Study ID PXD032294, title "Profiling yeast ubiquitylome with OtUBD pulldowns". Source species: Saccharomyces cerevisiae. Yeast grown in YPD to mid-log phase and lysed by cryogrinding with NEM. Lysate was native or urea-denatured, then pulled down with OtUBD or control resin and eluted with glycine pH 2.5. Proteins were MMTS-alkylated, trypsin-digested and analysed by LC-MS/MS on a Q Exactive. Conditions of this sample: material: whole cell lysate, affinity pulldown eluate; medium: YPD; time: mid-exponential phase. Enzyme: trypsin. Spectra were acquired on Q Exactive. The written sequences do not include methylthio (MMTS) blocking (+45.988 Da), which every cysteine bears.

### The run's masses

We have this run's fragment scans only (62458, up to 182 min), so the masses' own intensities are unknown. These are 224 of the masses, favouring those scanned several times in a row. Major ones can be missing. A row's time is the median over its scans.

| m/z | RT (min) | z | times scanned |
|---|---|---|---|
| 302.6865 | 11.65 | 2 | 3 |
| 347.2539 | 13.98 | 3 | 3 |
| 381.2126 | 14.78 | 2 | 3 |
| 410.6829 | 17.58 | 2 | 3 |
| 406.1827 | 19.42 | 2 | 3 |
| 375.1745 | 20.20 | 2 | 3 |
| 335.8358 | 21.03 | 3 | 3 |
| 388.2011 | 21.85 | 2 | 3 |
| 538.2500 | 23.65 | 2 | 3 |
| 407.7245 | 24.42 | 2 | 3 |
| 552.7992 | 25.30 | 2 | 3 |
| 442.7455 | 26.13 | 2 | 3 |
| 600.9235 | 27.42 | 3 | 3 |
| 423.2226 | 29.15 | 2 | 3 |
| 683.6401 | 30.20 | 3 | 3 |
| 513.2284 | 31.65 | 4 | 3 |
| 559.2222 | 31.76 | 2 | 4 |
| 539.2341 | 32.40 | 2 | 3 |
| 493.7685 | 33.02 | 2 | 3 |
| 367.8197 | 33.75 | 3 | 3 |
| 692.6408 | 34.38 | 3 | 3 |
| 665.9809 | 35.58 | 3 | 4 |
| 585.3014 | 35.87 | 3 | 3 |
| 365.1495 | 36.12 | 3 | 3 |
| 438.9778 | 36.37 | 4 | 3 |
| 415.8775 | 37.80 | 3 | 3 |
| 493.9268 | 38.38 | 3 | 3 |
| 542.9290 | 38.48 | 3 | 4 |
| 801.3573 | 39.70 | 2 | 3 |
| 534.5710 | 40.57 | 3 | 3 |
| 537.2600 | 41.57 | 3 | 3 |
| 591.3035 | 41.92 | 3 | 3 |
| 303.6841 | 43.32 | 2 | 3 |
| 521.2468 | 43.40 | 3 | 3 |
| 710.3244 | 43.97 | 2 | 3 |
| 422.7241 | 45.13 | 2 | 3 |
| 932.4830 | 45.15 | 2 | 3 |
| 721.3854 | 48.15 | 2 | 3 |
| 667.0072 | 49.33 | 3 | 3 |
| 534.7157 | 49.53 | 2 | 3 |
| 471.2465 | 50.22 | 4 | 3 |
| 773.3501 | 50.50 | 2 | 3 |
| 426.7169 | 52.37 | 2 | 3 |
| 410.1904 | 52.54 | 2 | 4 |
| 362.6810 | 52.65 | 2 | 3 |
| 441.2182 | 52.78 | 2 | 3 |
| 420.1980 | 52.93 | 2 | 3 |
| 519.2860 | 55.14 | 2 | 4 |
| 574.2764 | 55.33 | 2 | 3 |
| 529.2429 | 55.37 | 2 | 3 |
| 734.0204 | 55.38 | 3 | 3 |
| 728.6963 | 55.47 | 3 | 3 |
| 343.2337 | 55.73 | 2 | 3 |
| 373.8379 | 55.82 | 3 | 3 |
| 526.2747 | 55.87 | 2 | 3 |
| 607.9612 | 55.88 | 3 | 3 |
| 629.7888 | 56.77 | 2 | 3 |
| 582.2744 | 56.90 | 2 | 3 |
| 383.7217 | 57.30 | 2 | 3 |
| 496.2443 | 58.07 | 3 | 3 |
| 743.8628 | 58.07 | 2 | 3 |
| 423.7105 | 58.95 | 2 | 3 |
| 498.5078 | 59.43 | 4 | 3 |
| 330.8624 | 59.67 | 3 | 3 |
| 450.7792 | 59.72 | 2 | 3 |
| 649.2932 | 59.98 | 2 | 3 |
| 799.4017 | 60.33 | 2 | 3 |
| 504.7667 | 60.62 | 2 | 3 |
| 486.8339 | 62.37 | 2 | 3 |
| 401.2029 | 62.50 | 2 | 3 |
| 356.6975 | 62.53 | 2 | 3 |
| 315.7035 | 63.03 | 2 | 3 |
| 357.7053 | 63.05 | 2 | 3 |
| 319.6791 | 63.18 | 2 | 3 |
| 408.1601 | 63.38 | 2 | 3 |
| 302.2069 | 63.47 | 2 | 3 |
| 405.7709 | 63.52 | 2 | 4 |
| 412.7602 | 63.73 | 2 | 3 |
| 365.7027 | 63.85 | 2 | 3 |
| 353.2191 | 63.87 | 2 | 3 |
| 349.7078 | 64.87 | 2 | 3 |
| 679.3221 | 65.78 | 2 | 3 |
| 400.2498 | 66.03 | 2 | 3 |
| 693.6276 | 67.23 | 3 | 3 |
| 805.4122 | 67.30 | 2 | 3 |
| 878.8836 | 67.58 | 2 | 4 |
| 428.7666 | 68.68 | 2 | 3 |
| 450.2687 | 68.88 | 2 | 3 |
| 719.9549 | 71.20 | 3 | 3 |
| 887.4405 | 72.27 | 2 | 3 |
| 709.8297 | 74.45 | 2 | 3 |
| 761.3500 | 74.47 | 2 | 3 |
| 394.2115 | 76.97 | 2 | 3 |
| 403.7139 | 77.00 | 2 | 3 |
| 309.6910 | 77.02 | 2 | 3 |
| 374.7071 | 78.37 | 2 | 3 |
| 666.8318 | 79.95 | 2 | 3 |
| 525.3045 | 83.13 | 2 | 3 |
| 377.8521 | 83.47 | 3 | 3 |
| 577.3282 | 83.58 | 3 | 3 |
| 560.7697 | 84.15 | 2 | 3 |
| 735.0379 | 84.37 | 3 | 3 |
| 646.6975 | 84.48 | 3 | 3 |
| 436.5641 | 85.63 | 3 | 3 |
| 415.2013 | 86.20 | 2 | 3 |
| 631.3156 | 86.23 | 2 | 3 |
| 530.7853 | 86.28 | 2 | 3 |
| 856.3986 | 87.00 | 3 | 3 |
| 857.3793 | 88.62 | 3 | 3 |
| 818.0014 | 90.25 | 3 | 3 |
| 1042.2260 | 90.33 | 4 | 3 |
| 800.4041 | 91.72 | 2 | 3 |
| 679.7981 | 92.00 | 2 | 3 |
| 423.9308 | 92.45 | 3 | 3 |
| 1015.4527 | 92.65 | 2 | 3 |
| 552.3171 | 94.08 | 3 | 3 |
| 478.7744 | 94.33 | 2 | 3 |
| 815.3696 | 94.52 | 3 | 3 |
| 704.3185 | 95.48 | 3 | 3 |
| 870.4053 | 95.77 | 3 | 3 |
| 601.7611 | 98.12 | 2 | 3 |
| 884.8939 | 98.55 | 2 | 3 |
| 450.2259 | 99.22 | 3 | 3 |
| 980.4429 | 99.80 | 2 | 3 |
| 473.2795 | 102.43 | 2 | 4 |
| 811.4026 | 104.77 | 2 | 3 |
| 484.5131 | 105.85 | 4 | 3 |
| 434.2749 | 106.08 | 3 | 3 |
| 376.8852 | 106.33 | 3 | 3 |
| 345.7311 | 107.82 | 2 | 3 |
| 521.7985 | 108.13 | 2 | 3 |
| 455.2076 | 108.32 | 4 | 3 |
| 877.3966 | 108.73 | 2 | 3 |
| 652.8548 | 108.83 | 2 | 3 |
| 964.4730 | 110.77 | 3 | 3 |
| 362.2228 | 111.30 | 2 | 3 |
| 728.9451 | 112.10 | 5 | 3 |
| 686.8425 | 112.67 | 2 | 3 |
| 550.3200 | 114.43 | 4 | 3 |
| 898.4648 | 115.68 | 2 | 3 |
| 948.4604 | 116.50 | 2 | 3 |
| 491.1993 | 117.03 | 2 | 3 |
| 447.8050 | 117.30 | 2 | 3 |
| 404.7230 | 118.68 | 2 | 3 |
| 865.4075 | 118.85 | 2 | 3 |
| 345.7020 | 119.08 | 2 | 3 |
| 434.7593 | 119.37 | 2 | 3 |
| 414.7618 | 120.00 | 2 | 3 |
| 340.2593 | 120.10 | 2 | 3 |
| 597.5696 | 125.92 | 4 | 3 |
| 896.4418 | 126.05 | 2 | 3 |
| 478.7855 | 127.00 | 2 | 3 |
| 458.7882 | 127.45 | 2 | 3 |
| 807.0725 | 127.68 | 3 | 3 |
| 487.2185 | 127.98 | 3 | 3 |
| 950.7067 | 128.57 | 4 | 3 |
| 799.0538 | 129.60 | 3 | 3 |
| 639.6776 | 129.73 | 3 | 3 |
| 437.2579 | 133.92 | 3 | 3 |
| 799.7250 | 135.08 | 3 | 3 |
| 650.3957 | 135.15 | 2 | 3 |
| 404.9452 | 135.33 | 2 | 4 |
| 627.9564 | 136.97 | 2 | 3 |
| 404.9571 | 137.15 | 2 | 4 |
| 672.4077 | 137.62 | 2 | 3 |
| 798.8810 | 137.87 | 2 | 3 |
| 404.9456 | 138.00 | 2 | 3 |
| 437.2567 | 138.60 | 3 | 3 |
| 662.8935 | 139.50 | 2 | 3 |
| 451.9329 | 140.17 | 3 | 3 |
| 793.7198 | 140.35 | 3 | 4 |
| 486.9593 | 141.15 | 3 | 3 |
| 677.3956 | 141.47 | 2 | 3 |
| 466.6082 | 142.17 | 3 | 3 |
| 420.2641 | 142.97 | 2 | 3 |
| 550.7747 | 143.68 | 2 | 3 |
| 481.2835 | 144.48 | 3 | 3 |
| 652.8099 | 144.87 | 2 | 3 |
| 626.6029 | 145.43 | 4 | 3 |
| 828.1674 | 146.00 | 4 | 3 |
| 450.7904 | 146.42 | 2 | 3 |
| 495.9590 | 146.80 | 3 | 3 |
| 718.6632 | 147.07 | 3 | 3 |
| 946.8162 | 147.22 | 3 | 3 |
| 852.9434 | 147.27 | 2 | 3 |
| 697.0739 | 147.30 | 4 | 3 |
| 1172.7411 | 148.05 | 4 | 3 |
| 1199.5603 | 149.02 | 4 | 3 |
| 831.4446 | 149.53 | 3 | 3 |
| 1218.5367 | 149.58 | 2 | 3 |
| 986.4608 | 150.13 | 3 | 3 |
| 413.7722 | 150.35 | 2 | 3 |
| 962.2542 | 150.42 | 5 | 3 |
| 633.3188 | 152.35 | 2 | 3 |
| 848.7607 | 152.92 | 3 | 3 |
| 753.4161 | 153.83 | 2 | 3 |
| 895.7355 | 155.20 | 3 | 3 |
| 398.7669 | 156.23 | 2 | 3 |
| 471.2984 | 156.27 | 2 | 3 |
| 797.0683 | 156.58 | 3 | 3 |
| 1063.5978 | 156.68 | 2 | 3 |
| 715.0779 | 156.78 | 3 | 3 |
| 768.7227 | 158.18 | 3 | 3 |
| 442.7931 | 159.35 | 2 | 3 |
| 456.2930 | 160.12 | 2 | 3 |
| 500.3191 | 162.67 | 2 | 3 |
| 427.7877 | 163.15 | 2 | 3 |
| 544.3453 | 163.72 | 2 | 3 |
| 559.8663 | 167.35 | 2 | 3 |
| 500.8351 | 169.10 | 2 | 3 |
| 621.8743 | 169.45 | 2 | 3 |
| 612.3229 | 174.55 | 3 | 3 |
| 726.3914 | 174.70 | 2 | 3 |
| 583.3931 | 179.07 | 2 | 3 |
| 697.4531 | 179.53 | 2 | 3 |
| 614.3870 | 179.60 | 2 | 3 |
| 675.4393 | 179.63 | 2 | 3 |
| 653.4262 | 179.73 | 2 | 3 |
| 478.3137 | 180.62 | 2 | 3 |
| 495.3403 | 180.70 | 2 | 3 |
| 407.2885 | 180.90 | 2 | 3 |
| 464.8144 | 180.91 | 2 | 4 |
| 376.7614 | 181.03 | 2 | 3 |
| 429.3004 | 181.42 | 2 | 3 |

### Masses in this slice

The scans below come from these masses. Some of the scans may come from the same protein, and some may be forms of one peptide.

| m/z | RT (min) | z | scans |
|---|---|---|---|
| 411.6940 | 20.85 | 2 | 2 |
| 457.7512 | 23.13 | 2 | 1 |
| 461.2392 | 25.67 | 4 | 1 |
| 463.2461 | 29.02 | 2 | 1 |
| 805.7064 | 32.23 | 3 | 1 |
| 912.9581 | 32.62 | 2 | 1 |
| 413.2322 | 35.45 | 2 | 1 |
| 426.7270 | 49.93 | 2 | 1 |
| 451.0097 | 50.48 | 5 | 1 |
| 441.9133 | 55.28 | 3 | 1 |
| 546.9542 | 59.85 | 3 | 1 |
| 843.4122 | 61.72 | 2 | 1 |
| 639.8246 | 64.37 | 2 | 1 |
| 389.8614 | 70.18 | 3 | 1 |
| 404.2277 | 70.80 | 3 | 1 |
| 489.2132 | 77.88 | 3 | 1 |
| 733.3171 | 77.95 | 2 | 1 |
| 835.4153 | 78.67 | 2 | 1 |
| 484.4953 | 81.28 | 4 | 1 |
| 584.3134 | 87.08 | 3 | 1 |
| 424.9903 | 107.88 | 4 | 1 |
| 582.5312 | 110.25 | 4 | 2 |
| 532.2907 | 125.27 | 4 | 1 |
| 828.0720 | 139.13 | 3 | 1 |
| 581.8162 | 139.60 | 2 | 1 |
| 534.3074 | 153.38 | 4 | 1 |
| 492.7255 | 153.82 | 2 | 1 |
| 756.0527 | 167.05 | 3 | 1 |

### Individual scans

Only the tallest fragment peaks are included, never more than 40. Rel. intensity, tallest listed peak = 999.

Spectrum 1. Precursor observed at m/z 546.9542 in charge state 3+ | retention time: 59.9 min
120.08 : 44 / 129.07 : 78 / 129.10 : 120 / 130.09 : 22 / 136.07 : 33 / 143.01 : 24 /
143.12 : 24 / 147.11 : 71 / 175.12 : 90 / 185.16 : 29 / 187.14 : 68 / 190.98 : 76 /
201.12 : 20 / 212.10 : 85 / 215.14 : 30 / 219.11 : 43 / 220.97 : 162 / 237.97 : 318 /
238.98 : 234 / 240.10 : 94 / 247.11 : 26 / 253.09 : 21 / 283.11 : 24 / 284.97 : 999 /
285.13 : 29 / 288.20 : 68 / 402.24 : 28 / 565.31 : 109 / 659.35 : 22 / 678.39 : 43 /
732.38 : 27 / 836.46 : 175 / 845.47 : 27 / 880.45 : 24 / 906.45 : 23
Rank 1: no confident match

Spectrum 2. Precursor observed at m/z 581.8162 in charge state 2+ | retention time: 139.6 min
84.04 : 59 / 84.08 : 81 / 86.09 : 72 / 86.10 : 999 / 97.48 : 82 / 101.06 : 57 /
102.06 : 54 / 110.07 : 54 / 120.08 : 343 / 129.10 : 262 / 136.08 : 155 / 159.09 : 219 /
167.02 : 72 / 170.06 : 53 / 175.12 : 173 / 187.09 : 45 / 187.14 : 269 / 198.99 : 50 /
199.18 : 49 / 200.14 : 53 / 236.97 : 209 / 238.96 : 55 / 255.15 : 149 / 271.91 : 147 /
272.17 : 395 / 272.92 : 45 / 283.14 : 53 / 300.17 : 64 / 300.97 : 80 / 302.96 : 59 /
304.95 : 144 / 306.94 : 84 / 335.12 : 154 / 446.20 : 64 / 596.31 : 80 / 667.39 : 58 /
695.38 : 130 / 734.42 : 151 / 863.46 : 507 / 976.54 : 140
Rank 1: WIEAFEVIR
How sure: near certain
Protein: Importin subunit beta-5 (KAP114, P53067)
Interpreted peaks: imm. E-H2O = 84.04; imm. L/I = 86.10; imm. E = 102.06; imm. F = 120.08; imm. W = 159.09; y1 = 175.12; a2 = 272.17; b2 = 300.17; y6 = 734.42; y7 = 863.46; y8 = 976.54

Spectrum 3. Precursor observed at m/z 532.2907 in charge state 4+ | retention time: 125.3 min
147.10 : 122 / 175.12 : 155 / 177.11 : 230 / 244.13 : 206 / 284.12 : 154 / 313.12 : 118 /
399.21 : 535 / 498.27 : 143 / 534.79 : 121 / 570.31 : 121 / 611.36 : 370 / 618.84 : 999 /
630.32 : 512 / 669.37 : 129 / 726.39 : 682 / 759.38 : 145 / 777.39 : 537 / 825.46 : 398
Rank 1: KDWSLFIPADKVDLVSHR
How sure: near certain
Protein: High-affinity glutamine permease (GNP1, P48813)
Interpreted peaks: y1 = 175.12; b2 = 244.13; internal-PAD = 284.12; y3 = 399.21; y4 = 498.27; y9++ = 534.79; y10++ = 570.31; y5 = 611.36; y11++ = 618.84; b5 = 630.32; y6 = 726.39; b6-H2O = 759.38; b6 = 777.39; y7 = 825.46

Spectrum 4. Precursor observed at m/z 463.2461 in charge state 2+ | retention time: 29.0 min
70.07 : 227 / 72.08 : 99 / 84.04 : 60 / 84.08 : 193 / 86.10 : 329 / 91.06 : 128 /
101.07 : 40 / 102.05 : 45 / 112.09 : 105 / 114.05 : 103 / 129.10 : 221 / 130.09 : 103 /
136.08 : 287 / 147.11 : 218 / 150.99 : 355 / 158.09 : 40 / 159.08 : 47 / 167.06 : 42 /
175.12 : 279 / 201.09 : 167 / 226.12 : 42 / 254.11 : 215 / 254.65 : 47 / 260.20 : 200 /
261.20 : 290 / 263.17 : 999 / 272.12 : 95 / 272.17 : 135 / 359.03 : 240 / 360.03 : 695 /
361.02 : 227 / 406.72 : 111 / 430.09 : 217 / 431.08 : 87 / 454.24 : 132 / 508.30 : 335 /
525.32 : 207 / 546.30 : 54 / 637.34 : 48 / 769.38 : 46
Rank 1: [Acetyl]-ASAEPRPR
How sure: near certain
Protein: G1/S-specific cyclin CLN2 (CLN2, P20438)
Interpreted peaks: imm. P = 70.07; imm. E-H2O = 84.04; imm. E = 102.05; imm. R-NH3 = 112.09; b1 = 114.05; y1-NH3 = 158.09; internal-SA = 159.08; y1 = 175.12; b2 = 201.09; b3-H2O = 254.11; y4-NH3++ = 254.65; y4++ = 263.17; b3 = 272.12; y2 = 272.17; y7++ = 406.72; parent-H2O++ = 454.24; y4-NH3 = 508.30; y4 = 525.32; y5-NH3 = 637.34

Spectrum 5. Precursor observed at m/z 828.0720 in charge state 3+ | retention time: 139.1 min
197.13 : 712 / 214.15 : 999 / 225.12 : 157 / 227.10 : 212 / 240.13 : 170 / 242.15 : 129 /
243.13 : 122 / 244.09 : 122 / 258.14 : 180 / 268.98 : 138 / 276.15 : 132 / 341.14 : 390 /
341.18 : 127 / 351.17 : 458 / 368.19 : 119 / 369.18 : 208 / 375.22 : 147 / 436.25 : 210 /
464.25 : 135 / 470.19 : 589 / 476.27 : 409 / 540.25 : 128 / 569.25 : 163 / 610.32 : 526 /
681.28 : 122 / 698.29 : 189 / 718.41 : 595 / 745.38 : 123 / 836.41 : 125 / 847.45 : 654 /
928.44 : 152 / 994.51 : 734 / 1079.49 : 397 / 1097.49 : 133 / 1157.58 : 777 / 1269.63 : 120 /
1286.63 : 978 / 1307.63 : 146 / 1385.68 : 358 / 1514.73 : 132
Rank 1: QIGSIEPENEVEYFEK[GG]TVEK
How sure: very likely
Protein: High-affinity glutamine permease (GNP1, P48813)
Interpreted peaks: a2 = 214.15; b2-NH3 = 225.12; internal-EP = 227.10; b2 = 242.15; internal-IE = 243.13; internal-EN = 244.09; y2-H2O = 258.14; y2 = 276.15; internal-PEN = 341.14; b4-H2O = 368.19; b4-NH3 = 369.18; y3 = 375.22; internal-EPEN = 470.19; y4 = 476.27; internal-PENEV = 569.25; b6-H2O = 610.32; internal-PENEVE = 698.29; y5 = 718.41; b8-H2O = 836.41; y6 = 847.45; y7 = 994.51; b10-H2O = 1079.49; y8 = 1157.58; y9 = 1286.63; y10 = 1385.68; y11 = 1514.73

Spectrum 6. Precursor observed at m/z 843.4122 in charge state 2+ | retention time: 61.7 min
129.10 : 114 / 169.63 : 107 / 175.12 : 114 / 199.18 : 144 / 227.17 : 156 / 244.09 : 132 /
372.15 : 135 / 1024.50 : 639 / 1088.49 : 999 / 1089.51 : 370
Rank 1: LIDQQPEM[Oxidation]NPVETR
How sure: toss-up
Protein: G1/S-specific cyclin CLN2 (CLN2, P20438), if the peptide is right
Interpreted peaks: y1 = 175.12; a2 = 199.18; b2 = 227.17; internal-DQ = 244.09; internal-DQQ = 372.15; y9-CH4SO = 1024.50; y9 = 1088.49

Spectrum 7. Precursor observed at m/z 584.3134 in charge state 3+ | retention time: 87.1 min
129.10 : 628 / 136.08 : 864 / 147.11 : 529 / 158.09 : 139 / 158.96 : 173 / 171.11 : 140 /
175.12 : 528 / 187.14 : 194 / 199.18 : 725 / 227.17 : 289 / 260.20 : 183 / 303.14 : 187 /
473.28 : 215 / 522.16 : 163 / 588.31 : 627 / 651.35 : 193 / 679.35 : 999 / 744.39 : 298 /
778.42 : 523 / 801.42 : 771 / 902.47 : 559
Rank 1: YRPYVVATGGVDNAIR
How sure: near certain
Protein: Peroxisomal targeting signal 2 receptor (PEX7, P39108)
Interpreted peaks: imm. Y = 136.08; y1-NH3 = 158.09; internal-VA = 171.11; y1 = 175.12; b2-NH3 = 303.14; y4 = 473.28; y5 = 588.31; a5 = 651.35; b5 = 679.35; y7 = 744.39; b6 = 778.42; y8 = 801.42; y9 = 902.47

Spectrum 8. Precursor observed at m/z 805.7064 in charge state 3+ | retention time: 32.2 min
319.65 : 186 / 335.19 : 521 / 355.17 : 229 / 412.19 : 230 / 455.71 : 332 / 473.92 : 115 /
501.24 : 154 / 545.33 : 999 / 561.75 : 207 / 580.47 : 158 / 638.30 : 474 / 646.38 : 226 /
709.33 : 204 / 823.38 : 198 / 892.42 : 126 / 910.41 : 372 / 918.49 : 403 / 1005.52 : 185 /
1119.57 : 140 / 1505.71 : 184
Rank 1: RAEGSHANSPDSSNSNGTTPISTK
How sure: near certain
Protein: High-affinity glutamine permease (GNP1, P48813)
Interpreted peaks: b6++ = 319.65; y3 = 335.19; b7++ = 355.17; b8++ = 412.19; b9++ = 455.71; b5 = 501.24; y5 = 545.33; b11++ = 561.75; b6 = 638.30; y6 = 646.38; b7 = 709.33; b8 = 823.38; b9 = 910.41; y9 = 918.49; y10 = 1005.52; y11 = 1119.57; y15 = 1505.71

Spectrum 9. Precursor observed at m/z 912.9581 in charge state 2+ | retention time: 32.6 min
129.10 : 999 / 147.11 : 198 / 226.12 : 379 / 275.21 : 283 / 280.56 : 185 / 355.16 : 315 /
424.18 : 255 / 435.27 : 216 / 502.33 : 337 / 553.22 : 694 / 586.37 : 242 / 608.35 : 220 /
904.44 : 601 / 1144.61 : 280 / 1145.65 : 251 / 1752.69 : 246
Rank 1: [Gln->pyro-Glu]-QSPQEQEQKQENLKK
How sure: very likely
Protein: High-affinity glutamine permease (GNP1, P48813)
Interpreted peaks: y1-H2O = 129.10; y1 = 147.11; internal-PQ = 226.12; y2 = 275.21; internal-PQE = 355.16; b4 = 424.18; y4 = 502.33; b5 = 553.22; parent-NH3++ = 904.44; y9 = 1144.61

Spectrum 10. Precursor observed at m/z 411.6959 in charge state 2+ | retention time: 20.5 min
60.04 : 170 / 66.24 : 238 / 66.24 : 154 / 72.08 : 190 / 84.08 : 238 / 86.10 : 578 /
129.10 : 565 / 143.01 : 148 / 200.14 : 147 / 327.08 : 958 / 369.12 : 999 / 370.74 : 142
Rank 1: KESDESK
How sure: toss-up
Protein: Nucleoporin NSP1 (NSP1, P14907), if the peptide is right
Interpreted peaks: imm. S = 60.04; imm. K-NH3 = 84.08; y1-H2O = 129.10

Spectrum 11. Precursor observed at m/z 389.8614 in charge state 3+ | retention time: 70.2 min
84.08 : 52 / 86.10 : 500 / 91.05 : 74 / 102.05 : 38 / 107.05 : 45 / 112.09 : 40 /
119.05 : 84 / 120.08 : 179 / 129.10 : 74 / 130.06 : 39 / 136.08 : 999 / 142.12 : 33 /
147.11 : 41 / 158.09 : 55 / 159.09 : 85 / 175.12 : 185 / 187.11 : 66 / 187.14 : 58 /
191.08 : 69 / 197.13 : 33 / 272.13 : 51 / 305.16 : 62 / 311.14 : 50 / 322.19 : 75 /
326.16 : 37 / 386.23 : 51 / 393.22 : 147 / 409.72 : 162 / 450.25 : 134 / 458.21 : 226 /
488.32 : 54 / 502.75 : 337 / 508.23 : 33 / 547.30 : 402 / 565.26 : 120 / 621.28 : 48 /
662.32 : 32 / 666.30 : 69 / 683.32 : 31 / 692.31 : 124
Rank 1: YWRDPGAFR
How sure: near certain
Protein: High-affinity glutamine permease (GNP1, P48813)
Interpreted peaks: imm. R-NH3 = 112.09; imm. F = 120.08; imm. Y = 136.08; y1-NH3 = 158.09; imm. W = 159.09; y1 = 175.12; internal-RD = 272.13; y2-NH3 = 305.16; b4++ = 311.14; y2 = 322.19; y3 = 393.22; y7++ = 409.72; y4 = 450.25; internal-WRD = 458.21; y8++ = 502.75; y5 = 547.30; b4 = 621.28; y6 = 662.32

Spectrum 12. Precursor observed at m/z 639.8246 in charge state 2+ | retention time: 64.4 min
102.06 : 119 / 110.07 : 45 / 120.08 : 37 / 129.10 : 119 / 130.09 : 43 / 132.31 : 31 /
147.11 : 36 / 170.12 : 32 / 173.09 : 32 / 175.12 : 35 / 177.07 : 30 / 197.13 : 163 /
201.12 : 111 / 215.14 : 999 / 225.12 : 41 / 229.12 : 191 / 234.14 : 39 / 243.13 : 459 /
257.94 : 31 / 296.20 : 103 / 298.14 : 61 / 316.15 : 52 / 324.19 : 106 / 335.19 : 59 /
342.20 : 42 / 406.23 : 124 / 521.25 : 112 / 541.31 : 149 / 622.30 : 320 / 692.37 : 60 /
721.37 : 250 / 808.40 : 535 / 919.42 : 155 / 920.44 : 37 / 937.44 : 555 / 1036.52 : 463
Rank 1: EIVESVTDATSK
How sure: near certain
Protein: Phosphatidate cytidylyltransferase (CDS1, P38221)
Interpreted peaks: a1 = 102.06; y1-H2O = 129.10; y1-NH3 = 130.09; y1 = 147.11; internal-AT = 173.09; internal-VT = 201.12; a2 = 215.14; b2-H2O = 225.12; internal-VE = 229.12; y2 = 234.14; b2 = 243.13; internal-VES-H2O = 298.14; internal-VES = 316.15; b3-H2O = 324.19; y3 = 335.19; b3 = 342.20; y4 = 406.23; y5 = 521.25; y6 = 622.30; y7 = 721.37; y8 = 808.40; y9-H2O = 919.42; y9 = 937.44; y10 = 1036.52

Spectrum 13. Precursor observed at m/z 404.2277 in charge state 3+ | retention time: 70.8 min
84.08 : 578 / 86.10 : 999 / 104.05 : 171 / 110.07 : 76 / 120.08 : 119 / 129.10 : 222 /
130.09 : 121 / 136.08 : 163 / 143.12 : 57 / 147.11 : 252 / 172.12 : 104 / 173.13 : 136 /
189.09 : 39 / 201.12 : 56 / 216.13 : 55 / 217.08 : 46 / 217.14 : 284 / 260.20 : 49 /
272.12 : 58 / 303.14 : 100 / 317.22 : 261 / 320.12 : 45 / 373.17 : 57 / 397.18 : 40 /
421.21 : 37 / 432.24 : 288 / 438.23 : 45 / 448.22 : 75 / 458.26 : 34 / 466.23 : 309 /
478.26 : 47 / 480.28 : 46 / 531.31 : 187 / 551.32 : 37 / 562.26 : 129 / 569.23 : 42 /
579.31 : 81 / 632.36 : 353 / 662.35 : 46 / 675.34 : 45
Rank 1: KSSYITVDGIK
How sure: near certain
Protein: High-affinity glutamine permease (GNP1, P48813)
Interpreted peaks: imm. K-NH3 = 84.08; imm. L/I = 86.10; y1-H2O = 129.10; y1-NH3 = 130.09; imm. Y = 136.08; y1 = 147.11; internal-TV-CO = 173.13; internal-TV = 201.12; b2 = 216.13; y2 = 260.20; internal-VDG = 272.12; y3 = 317.22; internal-TVDG = 373.17; y4 = 432.24; a4 = 438.23; b4-H2O = 448.22; b4 = 466.23; y5 = 531.31; a5 = 551.32; b5 = 579.31; y6 = 632.36; b6-H2O = 662.35

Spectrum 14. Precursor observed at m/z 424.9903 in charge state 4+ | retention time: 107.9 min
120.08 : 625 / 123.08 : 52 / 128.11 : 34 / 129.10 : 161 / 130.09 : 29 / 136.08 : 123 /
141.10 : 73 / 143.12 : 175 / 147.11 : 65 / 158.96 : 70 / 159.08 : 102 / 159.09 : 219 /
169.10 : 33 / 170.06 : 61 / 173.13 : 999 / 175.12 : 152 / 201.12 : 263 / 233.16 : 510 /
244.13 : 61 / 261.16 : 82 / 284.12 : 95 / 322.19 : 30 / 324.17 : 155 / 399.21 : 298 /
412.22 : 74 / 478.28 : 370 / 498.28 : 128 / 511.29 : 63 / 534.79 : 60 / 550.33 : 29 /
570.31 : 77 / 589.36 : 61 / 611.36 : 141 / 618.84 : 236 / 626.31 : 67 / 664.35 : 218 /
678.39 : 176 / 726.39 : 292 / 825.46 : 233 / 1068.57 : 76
Relative to scan 3, this peptide measures about 429.20 Da lighter. Shared peaks include that scan's y3, y4, y5, y6, y7, y9++, y10++ and y11++. Shifted by that mass: scan 3's b5 to 201.12 (b2 here).
Rank 1: SLFIPADKVDLVSHR
How sure: near certain
Protein: High-affinity glutamine permease (GNP1, P48813)
Interpreted peaks: imm. F = 120.08; internal-PA-CO = 141.10; internal-PA = 169.10; a2 = 173.13; y1 = 175.12; b2 = 201.12; internal-LF-CO = 233.16; internal-DK = 244.13; internal-LF = 261.16; internal-PAD = 284.12; internal-VSH = 324.17; y3 = 399.21; internal-PADK = 412.22; y4 = 498.28; internal-PADKV = 511.29; y9++ = 534.79; y10++ = 570.31; y5 = 611.36; y11++ = 618.84; y6 = 726.39; y7 = 825.46; y9 = 1068.57

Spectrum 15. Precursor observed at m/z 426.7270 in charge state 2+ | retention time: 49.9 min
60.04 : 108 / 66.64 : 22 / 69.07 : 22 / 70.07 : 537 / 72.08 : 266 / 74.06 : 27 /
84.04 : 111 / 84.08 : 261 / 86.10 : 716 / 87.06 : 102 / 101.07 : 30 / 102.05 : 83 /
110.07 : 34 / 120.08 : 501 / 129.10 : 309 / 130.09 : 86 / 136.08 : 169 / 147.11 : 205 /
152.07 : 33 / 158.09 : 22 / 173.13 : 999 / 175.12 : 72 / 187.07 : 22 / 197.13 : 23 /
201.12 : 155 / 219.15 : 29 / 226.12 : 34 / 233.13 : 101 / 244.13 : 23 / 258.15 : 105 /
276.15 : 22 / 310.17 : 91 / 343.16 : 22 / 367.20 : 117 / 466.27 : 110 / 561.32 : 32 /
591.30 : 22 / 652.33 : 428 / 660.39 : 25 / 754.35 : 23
Rank 1: SLGEVGYK
How sure: near certain
Protein: High-affinity glutamine permease (GNP1, P48813)
Interpreted peaks: a1 = 60.04; imm. V = 72.08; imm. E-H2O = 84.04; imm. K-NH3 = 84.08; imm. L/I = 86.10; imm. E = 102.05; y1-H2O = 129.10; y1-NH3 = 130.09; imm. Y = 136.08; y1 = 147.11; a2 = 173.13; internal-GE = 187.07; b2 = 201.12; b3 = 258.15; y2 = 310.17; internal-GEVG = 343.16; y3 = 367.20; y4 = 466.27; y6 = 652.33

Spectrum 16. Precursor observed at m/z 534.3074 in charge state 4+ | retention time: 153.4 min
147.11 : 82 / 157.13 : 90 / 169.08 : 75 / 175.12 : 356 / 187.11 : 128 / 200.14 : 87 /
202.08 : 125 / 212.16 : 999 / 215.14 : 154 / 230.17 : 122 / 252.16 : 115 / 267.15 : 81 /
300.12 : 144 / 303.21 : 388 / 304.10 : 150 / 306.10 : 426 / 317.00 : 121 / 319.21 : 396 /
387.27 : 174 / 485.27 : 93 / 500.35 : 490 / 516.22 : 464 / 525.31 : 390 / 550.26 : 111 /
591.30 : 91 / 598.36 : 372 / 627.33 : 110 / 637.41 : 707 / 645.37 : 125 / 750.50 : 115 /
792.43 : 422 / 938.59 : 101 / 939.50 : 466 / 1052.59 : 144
Rank 1: IKENIVALSNLFFLNDKR
How sure: near certain
Protein: Importin subunit beta-5 (KAP114, P53067)
Interpreted peaks: y1 = 175.12; y2 = 303.21; b4 = 485.27; b5 = 598.36; y10++ = 627.33; y5 = 645.37; y6 = 792.43; y7 = 939.50; y8 = 1052.59

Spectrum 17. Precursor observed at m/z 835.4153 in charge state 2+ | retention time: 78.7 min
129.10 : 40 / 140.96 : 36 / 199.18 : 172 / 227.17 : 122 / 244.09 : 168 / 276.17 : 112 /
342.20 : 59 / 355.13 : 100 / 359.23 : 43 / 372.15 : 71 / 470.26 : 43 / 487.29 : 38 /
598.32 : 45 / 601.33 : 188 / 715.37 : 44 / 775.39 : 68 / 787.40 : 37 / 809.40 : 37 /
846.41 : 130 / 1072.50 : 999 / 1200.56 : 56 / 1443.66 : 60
Rank 1: LIDQQPEMNPVETR
How sure: near certain
Protein: G1/S-specific cyclin CLN2 (CLN2, P20438)
Interpreted peaks: a2 = 199.18; b2 = 227.17; internal-DQ = 244.09; y2 = 276.17; b3 = 342.20; internal-DQQ = 372.15; b4 = 470.26; b5 = 598.32; y5 = 601.33; y6 = 715.37; y7 = 846.41; y9 = 1072.50; y10 = 1200.56; y12 = 1443.66

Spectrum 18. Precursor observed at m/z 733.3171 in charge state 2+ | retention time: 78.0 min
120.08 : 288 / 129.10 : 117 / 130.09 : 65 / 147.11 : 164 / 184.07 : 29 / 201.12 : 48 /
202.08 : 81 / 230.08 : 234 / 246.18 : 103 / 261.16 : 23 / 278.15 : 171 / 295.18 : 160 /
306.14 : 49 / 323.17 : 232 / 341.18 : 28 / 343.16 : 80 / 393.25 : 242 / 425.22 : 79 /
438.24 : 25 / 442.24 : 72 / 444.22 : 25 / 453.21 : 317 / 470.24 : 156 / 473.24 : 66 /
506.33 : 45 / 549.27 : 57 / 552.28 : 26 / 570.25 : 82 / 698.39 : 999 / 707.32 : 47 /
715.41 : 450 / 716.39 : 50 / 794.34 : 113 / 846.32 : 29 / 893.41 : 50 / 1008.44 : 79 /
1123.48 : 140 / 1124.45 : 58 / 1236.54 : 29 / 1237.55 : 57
Rank 1: NDLDDVSHYEMK
How sure: near certain
Protein: High-affinity glutamine permease (GNP1, P48813)
Interpreted peaks: y1-H2O = 129.10; y1-NH3 = 130.09; y1 = 147.11; a2 = 202.08; b2 = 230.08; y2 = 278.15; b3 = 343.16; y4 = 570.25; y5 = 707.32; y6 = 794.34; y7 = 893.41; y8 = 1008.44; y9 = 1123.48; y10 = 1236.54

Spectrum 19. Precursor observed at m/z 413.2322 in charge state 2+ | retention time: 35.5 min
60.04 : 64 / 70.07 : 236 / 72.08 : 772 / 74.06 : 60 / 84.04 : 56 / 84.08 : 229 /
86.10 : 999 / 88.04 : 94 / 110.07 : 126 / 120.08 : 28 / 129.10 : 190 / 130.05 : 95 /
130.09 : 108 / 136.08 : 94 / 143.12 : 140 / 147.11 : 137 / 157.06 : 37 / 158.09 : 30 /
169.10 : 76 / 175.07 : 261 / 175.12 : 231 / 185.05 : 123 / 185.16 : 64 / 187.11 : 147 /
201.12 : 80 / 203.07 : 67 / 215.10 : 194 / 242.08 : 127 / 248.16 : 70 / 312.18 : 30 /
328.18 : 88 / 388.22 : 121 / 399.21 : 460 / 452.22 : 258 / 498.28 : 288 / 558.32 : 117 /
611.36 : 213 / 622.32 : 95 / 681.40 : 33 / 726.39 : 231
Against scan 14, this peptide measures about 871.48 Da lighter. Shared peaks include that scan's y1, y3, y4, y5 and y6.
Rank 1: VDLVSHR
How sure: near certain
Protein: High-affinity glutamine permease (GNP1, P48813)
Interpreted peaks: imm. S = 60.04; imm. V = 72.08; imm. L/I = 86.10; imm. D = 88.04; imm. H = 110.07; y1-NH3 = 158.09; y1 = 175.12; a2 = 187.11; b2 = 215.10; y2 = 312.18; b3 = 328.18; y3 = 399.21; y4 = 498.28; y5 = 611.36; y6 = 726.39

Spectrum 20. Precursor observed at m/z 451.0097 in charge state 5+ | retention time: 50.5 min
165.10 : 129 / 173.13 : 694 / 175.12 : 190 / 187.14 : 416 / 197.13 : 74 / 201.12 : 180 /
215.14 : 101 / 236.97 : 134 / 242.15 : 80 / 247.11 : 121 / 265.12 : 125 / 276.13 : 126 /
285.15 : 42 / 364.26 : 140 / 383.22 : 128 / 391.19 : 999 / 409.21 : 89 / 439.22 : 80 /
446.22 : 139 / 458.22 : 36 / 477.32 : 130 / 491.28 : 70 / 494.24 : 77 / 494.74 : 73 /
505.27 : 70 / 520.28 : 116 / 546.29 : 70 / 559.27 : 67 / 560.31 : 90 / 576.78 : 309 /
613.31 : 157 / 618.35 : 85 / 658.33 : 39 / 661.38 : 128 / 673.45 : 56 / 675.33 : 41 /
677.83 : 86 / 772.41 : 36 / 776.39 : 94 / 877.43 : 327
Rank 1: TIENM[Oxidation]EYEGEHHASYLRR
How sure: very likely
Protein: High-affinity glutamine permease (GNP1, P48813)
Interpreted peaks: y1 = 175.12; a2 = 187.14; b2-H2O = 197.13; b2 = 215.14; y6++ = 383.22; y10+++ = 409.21; b4 = 458.22; y8++ = 520.28; y10++ = 613.31; y11++ = 677.83

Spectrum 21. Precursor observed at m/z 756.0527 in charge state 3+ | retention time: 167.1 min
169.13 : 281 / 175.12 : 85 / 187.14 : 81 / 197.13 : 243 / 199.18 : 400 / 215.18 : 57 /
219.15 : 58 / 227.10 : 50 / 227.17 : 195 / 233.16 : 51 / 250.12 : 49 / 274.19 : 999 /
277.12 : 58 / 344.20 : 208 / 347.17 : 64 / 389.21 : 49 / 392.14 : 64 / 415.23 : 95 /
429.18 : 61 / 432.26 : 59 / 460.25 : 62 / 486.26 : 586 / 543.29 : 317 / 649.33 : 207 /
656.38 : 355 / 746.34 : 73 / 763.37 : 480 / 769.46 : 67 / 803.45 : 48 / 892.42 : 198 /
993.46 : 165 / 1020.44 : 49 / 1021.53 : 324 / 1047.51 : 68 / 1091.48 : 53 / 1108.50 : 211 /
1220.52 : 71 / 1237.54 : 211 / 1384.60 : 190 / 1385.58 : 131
Rank 1: ILPVFAQLFEDTENYPDVR
How sure: near certain
Protein: DNA mismatch repair protein HSM3 (HSM3, P38348)
Interpreted peaks: internal-PV-CO = 169.13; y1 = 175.12; internal-PV = 197.13; a2 = 199.18; b2 = 227.17; y2 = 274.19; internal-FE = 277.12; internal-PVF = 344.20; internal-FAQ = 347.17; y3 = 389.21; internal-FED = 392.14; internal-FAQL = 460.25; y4 = 486.26; internal-PVFAQ = 543.29; y5 = 649.33; internal-PVFAQL = 656.38; y6-NH3 = 746.34; y6 = 763.37; b7 = 769.46; y7 = 892.42; y8 = 993.46; y9-NH3 = 1091.48; y9 = 1108.50; y10-NH3 = 1220.52; y10 = 1237.54; y11 = 1384.60

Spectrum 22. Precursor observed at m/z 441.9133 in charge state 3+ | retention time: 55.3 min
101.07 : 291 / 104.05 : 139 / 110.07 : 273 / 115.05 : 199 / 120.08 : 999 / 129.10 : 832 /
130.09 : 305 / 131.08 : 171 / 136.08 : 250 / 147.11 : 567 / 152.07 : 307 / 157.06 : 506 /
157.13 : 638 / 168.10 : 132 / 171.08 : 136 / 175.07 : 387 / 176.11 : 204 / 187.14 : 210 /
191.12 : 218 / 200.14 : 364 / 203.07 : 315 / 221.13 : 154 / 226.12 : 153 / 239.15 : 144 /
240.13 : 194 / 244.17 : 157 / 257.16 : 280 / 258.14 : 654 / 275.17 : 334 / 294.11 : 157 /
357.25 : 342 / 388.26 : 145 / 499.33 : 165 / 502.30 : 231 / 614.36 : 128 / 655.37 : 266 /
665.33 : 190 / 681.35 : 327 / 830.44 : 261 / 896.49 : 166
Rank 1: AIDKLQEELHK
How sure: toss-up
Protein: Phosphatidate cytidylyltransferase (CDS1, P38221), if the peptide is right
Interpreted peaks: imm. Q = 101.07; imm. H = 110.07; y1-H2O = 129.10; y1-NH3 = 130.09; y1 = 147.11; a2 = 157.13; y7 = 896.49

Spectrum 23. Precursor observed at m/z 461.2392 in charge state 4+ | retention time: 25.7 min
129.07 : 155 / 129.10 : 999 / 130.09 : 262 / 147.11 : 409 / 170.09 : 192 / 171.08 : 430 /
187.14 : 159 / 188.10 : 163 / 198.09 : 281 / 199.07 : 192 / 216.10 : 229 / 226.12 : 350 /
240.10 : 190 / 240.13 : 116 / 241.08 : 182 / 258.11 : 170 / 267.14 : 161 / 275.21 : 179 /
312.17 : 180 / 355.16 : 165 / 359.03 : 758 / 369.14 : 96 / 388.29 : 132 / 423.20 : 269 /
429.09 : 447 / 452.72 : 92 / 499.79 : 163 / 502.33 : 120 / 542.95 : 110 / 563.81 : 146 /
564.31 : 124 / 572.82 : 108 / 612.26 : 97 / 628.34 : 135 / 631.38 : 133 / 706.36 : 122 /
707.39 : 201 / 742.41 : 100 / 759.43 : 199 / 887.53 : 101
Compared with scan 9, the neutral mass is about 17.03 Da heavier. Recurring here: scan 9's y1, y2 and y4.
Rank 1: QSPQEQEQKQENLKK
How sure: near certain
Protein: High-affinity glutamine permease (GNP1, P48813)
Interpreted peaks: y1-H2O = 129.10; y1-NH3 = 130.09; y1 = 147.11; a2 = 188.10; b2-H2O = 198.09; b2-NH3 = 199.07; b2 = 216.10; internal-PQ = 226.12; internal-QE-H2O = 240.10; internal-QE = 258.11; y2 = 275.21; internal-PQE = 355.16; y3 = 388.29; b4-H2O = 423.20; y8-NH3++ = 499.79; y4 = 502.33; y13+++ = 542.95; y9-H2O++ = 563.81; y9-NH3++ = 564.31; y9++ = 572.82; internal-PQEQE = 612.26; y10-NH3++ = 628.34; y5 = 631.38; y6-NH3 = 742.41; y6 = 759.43; y7 = 887.53

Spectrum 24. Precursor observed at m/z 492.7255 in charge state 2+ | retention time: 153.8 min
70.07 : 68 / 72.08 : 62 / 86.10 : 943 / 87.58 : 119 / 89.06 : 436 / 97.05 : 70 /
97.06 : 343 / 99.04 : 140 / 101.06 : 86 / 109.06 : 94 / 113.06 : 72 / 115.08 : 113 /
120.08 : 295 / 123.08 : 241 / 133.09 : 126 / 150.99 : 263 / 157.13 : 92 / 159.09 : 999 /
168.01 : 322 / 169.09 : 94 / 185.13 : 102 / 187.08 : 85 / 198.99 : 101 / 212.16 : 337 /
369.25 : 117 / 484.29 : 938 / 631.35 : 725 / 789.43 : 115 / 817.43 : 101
Rank 1: RVLDFWC
How sure: very likely
Protein: High-affinity glutamine permease (GNP1, P48813)
Interpreted peaks: imm. V = 72.08; imm. L/I = 86.10; imm. F = 120.08; imm. W = 159.09; y1 = 168.01; b4 = 484.29; b5 = 631.35; b6 = 817.43

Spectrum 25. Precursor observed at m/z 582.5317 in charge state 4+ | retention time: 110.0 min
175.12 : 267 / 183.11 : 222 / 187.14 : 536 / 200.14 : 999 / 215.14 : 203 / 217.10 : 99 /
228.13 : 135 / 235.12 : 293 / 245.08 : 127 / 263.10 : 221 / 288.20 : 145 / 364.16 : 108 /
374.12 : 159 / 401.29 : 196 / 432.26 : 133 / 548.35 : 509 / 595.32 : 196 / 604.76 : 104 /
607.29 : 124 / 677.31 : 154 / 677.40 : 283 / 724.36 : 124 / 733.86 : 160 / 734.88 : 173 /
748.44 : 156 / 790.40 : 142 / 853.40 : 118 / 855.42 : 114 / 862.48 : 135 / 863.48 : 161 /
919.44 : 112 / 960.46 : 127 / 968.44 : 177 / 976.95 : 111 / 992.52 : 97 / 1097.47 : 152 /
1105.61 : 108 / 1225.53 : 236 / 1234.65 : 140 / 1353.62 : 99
Rank 1: NIFDEELLKQEDEEYKER
How sure: near certain
Protein: High-affinity glutamine permease (GNP1, P48813)
Interpreted peaks: y1 = 175.12; a2 = 200.14; b2 = 228.13; internal-DE = 245.08; internal-FD = 263.10; internal-DEE = 374.12; y3 = 432.26; y4 = 595.32; y9-NH3++ = 604.76; y10++ = 677.31; y5 = 724.36; y11++ = 733.86; y12++ = 790.40; y6 = 853.40; y14++ = 919.44; y7 = 968.44; y15++ = 976.95; y8 = 1097.47; y9 = 1225.53; y10 = 1353.62
Probable co-eluting peptide: FKPHELENAEFLLR (3+), giving y2 = 288.20; y3 = 401.29; y4 = 548.35; y5 = 677.40; y6 = 748.44; y7 = 862.48

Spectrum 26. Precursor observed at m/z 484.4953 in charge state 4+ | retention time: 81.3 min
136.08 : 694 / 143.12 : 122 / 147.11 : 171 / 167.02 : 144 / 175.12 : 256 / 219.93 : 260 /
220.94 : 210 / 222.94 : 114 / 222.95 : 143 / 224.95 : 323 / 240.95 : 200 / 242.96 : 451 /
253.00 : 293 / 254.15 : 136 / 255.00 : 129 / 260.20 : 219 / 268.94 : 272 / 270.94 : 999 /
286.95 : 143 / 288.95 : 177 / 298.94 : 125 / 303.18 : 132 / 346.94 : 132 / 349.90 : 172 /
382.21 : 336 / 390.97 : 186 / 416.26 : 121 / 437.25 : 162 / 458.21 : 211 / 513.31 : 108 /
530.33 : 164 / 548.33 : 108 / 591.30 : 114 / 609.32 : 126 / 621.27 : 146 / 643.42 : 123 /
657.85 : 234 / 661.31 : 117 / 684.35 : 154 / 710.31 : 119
Rank 1: YWRDPGAFRGDTPIQR
How sure: near certain
Protein: High-affinity glutamine permease (GNP1, P48813)
Interpreted peaks: imm. Y = 136.08; y1 = 175.12; y2 = 303.18; y3 = 416.26; internal-WRD = 458.21; y4 = 513.31; y15+++ = 591.30; y11++ = 609.32; b4 = 621.27; y12++ = 657.85; b11++ = 661.31

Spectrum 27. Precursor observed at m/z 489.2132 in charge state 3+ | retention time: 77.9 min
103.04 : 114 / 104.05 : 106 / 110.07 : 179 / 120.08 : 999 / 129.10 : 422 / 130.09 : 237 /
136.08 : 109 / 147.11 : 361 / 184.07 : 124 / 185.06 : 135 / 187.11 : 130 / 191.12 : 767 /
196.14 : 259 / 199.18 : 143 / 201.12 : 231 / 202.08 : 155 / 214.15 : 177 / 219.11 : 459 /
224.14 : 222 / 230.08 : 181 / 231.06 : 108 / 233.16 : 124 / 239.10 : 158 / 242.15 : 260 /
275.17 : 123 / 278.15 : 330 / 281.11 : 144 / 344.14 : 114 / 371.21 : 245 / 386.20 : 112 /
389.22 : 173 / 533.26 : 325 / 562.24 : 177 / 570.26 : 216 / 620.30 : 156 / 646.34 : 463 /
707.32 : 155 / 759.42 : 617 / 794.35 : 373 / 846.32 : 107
The same neutral mass as scan 18, at another charge and at about the same time. The peaks in common include scan 18's b2, y1, y2, y4, y5 and y6.
Rank 1: NDLDDVSHYEMK
How sure: near certain
Protein: High-affinity glutamine permease (GNP1, P48813)
Interpreted peaks: imm. M = 104.05; imm. H = 110.07; y1-H2O = 129.10; y1-NH3 = 130.09; imm. Y = 136.08; y1 = 147.11; a2 = 202.08; b2 = 230.08; y2 = 278.15; internal-DLD = 344.14; y9++ = 562.24; y4 = 570.26; y5 = 707.32; y6 = 794.35

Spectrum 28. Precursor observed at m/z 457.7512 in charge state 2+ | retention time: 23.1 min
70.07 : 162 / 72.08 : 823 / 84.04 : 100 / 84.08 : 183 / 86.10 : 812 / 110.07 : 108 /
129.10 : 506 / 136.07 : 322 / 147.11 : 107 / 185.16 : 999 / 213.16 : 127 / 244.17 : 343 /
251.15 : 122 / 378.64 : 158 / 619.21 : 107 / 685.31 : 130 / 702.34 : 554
Rank 1: VIENSQPK
How sure: very likely
Protein: DNA mismatch repair protein HSM3 (HSM3, P38348)
Interpreted peaks: imm. P = 70.07; imm. V = 72.08; imm. E-H2O = 84.04; imm. K-NH3 = 84.08; imm. L/I = 86.10; y1-H2O = 129.10; y1 = 147.11; a2 = 185.16; b2 = 213.16; y2 = 244.17; y6-NH3 = 685.31; y6 = 702.34

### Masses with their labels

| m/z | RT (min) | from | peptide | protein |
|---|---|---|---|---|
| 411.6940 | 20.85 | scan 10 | KESDESK (only a guess) | NSP1, if the peptide is right |
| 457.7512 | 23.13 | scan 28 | VIENSQPK | HSM3 |
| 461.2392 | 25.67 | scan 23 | QSPQEQEQKQENLKK | GNP1 |
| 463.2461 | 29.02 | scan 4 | [Acetyl]-ASAEPRPR | CLN2 |
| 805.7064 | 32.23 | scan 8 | RAEGSHANSPDSSNSNGTTPISTK | GNP1 |
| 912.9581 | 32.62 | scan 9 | [Gln->pyro-Glu]-QSPQEQEQKQENLKK | GNP1 |
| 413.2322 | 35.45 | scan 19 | VDLVSHR | GNP1 |
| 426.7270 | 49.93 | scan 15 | SLGEVGYK | GNP1 |
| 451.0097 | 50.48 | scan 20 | TIENM[Oxidation]EYEGEHHASYLRR | GNP1 |
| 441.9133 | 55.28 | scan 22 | AIDKLQEELHK (uncertain) | CDS1, if the peptide is right |
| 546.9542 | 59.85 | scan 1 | unassigned | - |
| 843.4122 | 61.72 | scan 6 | LIDQQPEM[Oxidation]NPVETR (uncertain) | CLN2, if the peptide is right |
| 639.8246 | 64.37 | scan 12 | EIVESVTDATSK | CDS1 |
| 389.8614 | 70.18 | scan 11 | YWRDPGAFR | GNP1 |
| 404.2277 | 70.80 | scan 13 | KSSYITVDGIK | GNP1 |
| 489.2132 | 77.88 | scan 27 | NDLDDVSHYEMK | GNP1 |
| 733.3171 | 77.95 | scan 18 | NDLDDVSHYEMK | GNP1 |
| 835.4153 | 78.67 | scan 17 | LIDQQPEMNPVETR | CLN2 |
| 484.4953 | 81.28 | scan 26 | YWRDPGAFRGDTPIQR | GNP1 |
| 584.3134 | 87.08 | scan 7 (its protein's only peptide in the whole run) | YRPYVVATGGVDNAIR | PEX7 (rests on one peptide) |
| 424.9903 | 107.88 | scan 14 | SLFIPADKVDLVSHR | GNP1 |
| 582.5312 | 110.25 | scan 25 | NIFDEELLKQEDEEYKER | GNP1 |
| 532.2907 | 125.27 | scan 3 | KDWSLFIPADKVDLVSHR | GNP1 |
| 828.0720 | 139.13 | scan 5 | QIGSIEPENEVEYFEK[GG]TVEK | GNP1 |
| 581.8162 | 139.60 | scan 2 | WIEAFEVIR | KAP114 |
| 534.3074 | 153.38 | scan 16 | IKENIVALSNLFFLNDKR | KAP114 |
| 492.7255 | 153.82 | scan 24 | RVLDFWC | GNP1 |
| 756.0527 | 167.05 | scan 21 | ILPVFAQLFEDTENYPDVR | HSM3 |

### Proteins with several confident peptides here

- Scans 2 and 16: 2 peptides of Importin subunit beta-5 (KAP114, P53067). These scans cover residues 813-821 and 826-843 of its 1004 residues.
- Scans 3, 5, 8, 9, 11, 13, 14, 15, 18, 19, 20, 23, 24, 25, 26 and 27: 14 peptides of High-affinity glutamine permease (GNP1, P48813). These scans cover residues 23-34, 42-79, 86-109, 122-147, 325-340, 543-550, 613-648 and 657-663 of its 663 residues.
- Scans 4 and 17: 2 peptides of G1/S-specific cyclin CLN2 (CLN2, P20438). These scans cover residues 2-9 and 61-74 of its 545 residues. Scan 6 may belong here too.
- Scans 21 and 28: 2 peptides of DNA mismatch repair protein HSM3 (HSM3, P38348). These scans cover residues 119-126 and 263-281 of its 480 residues.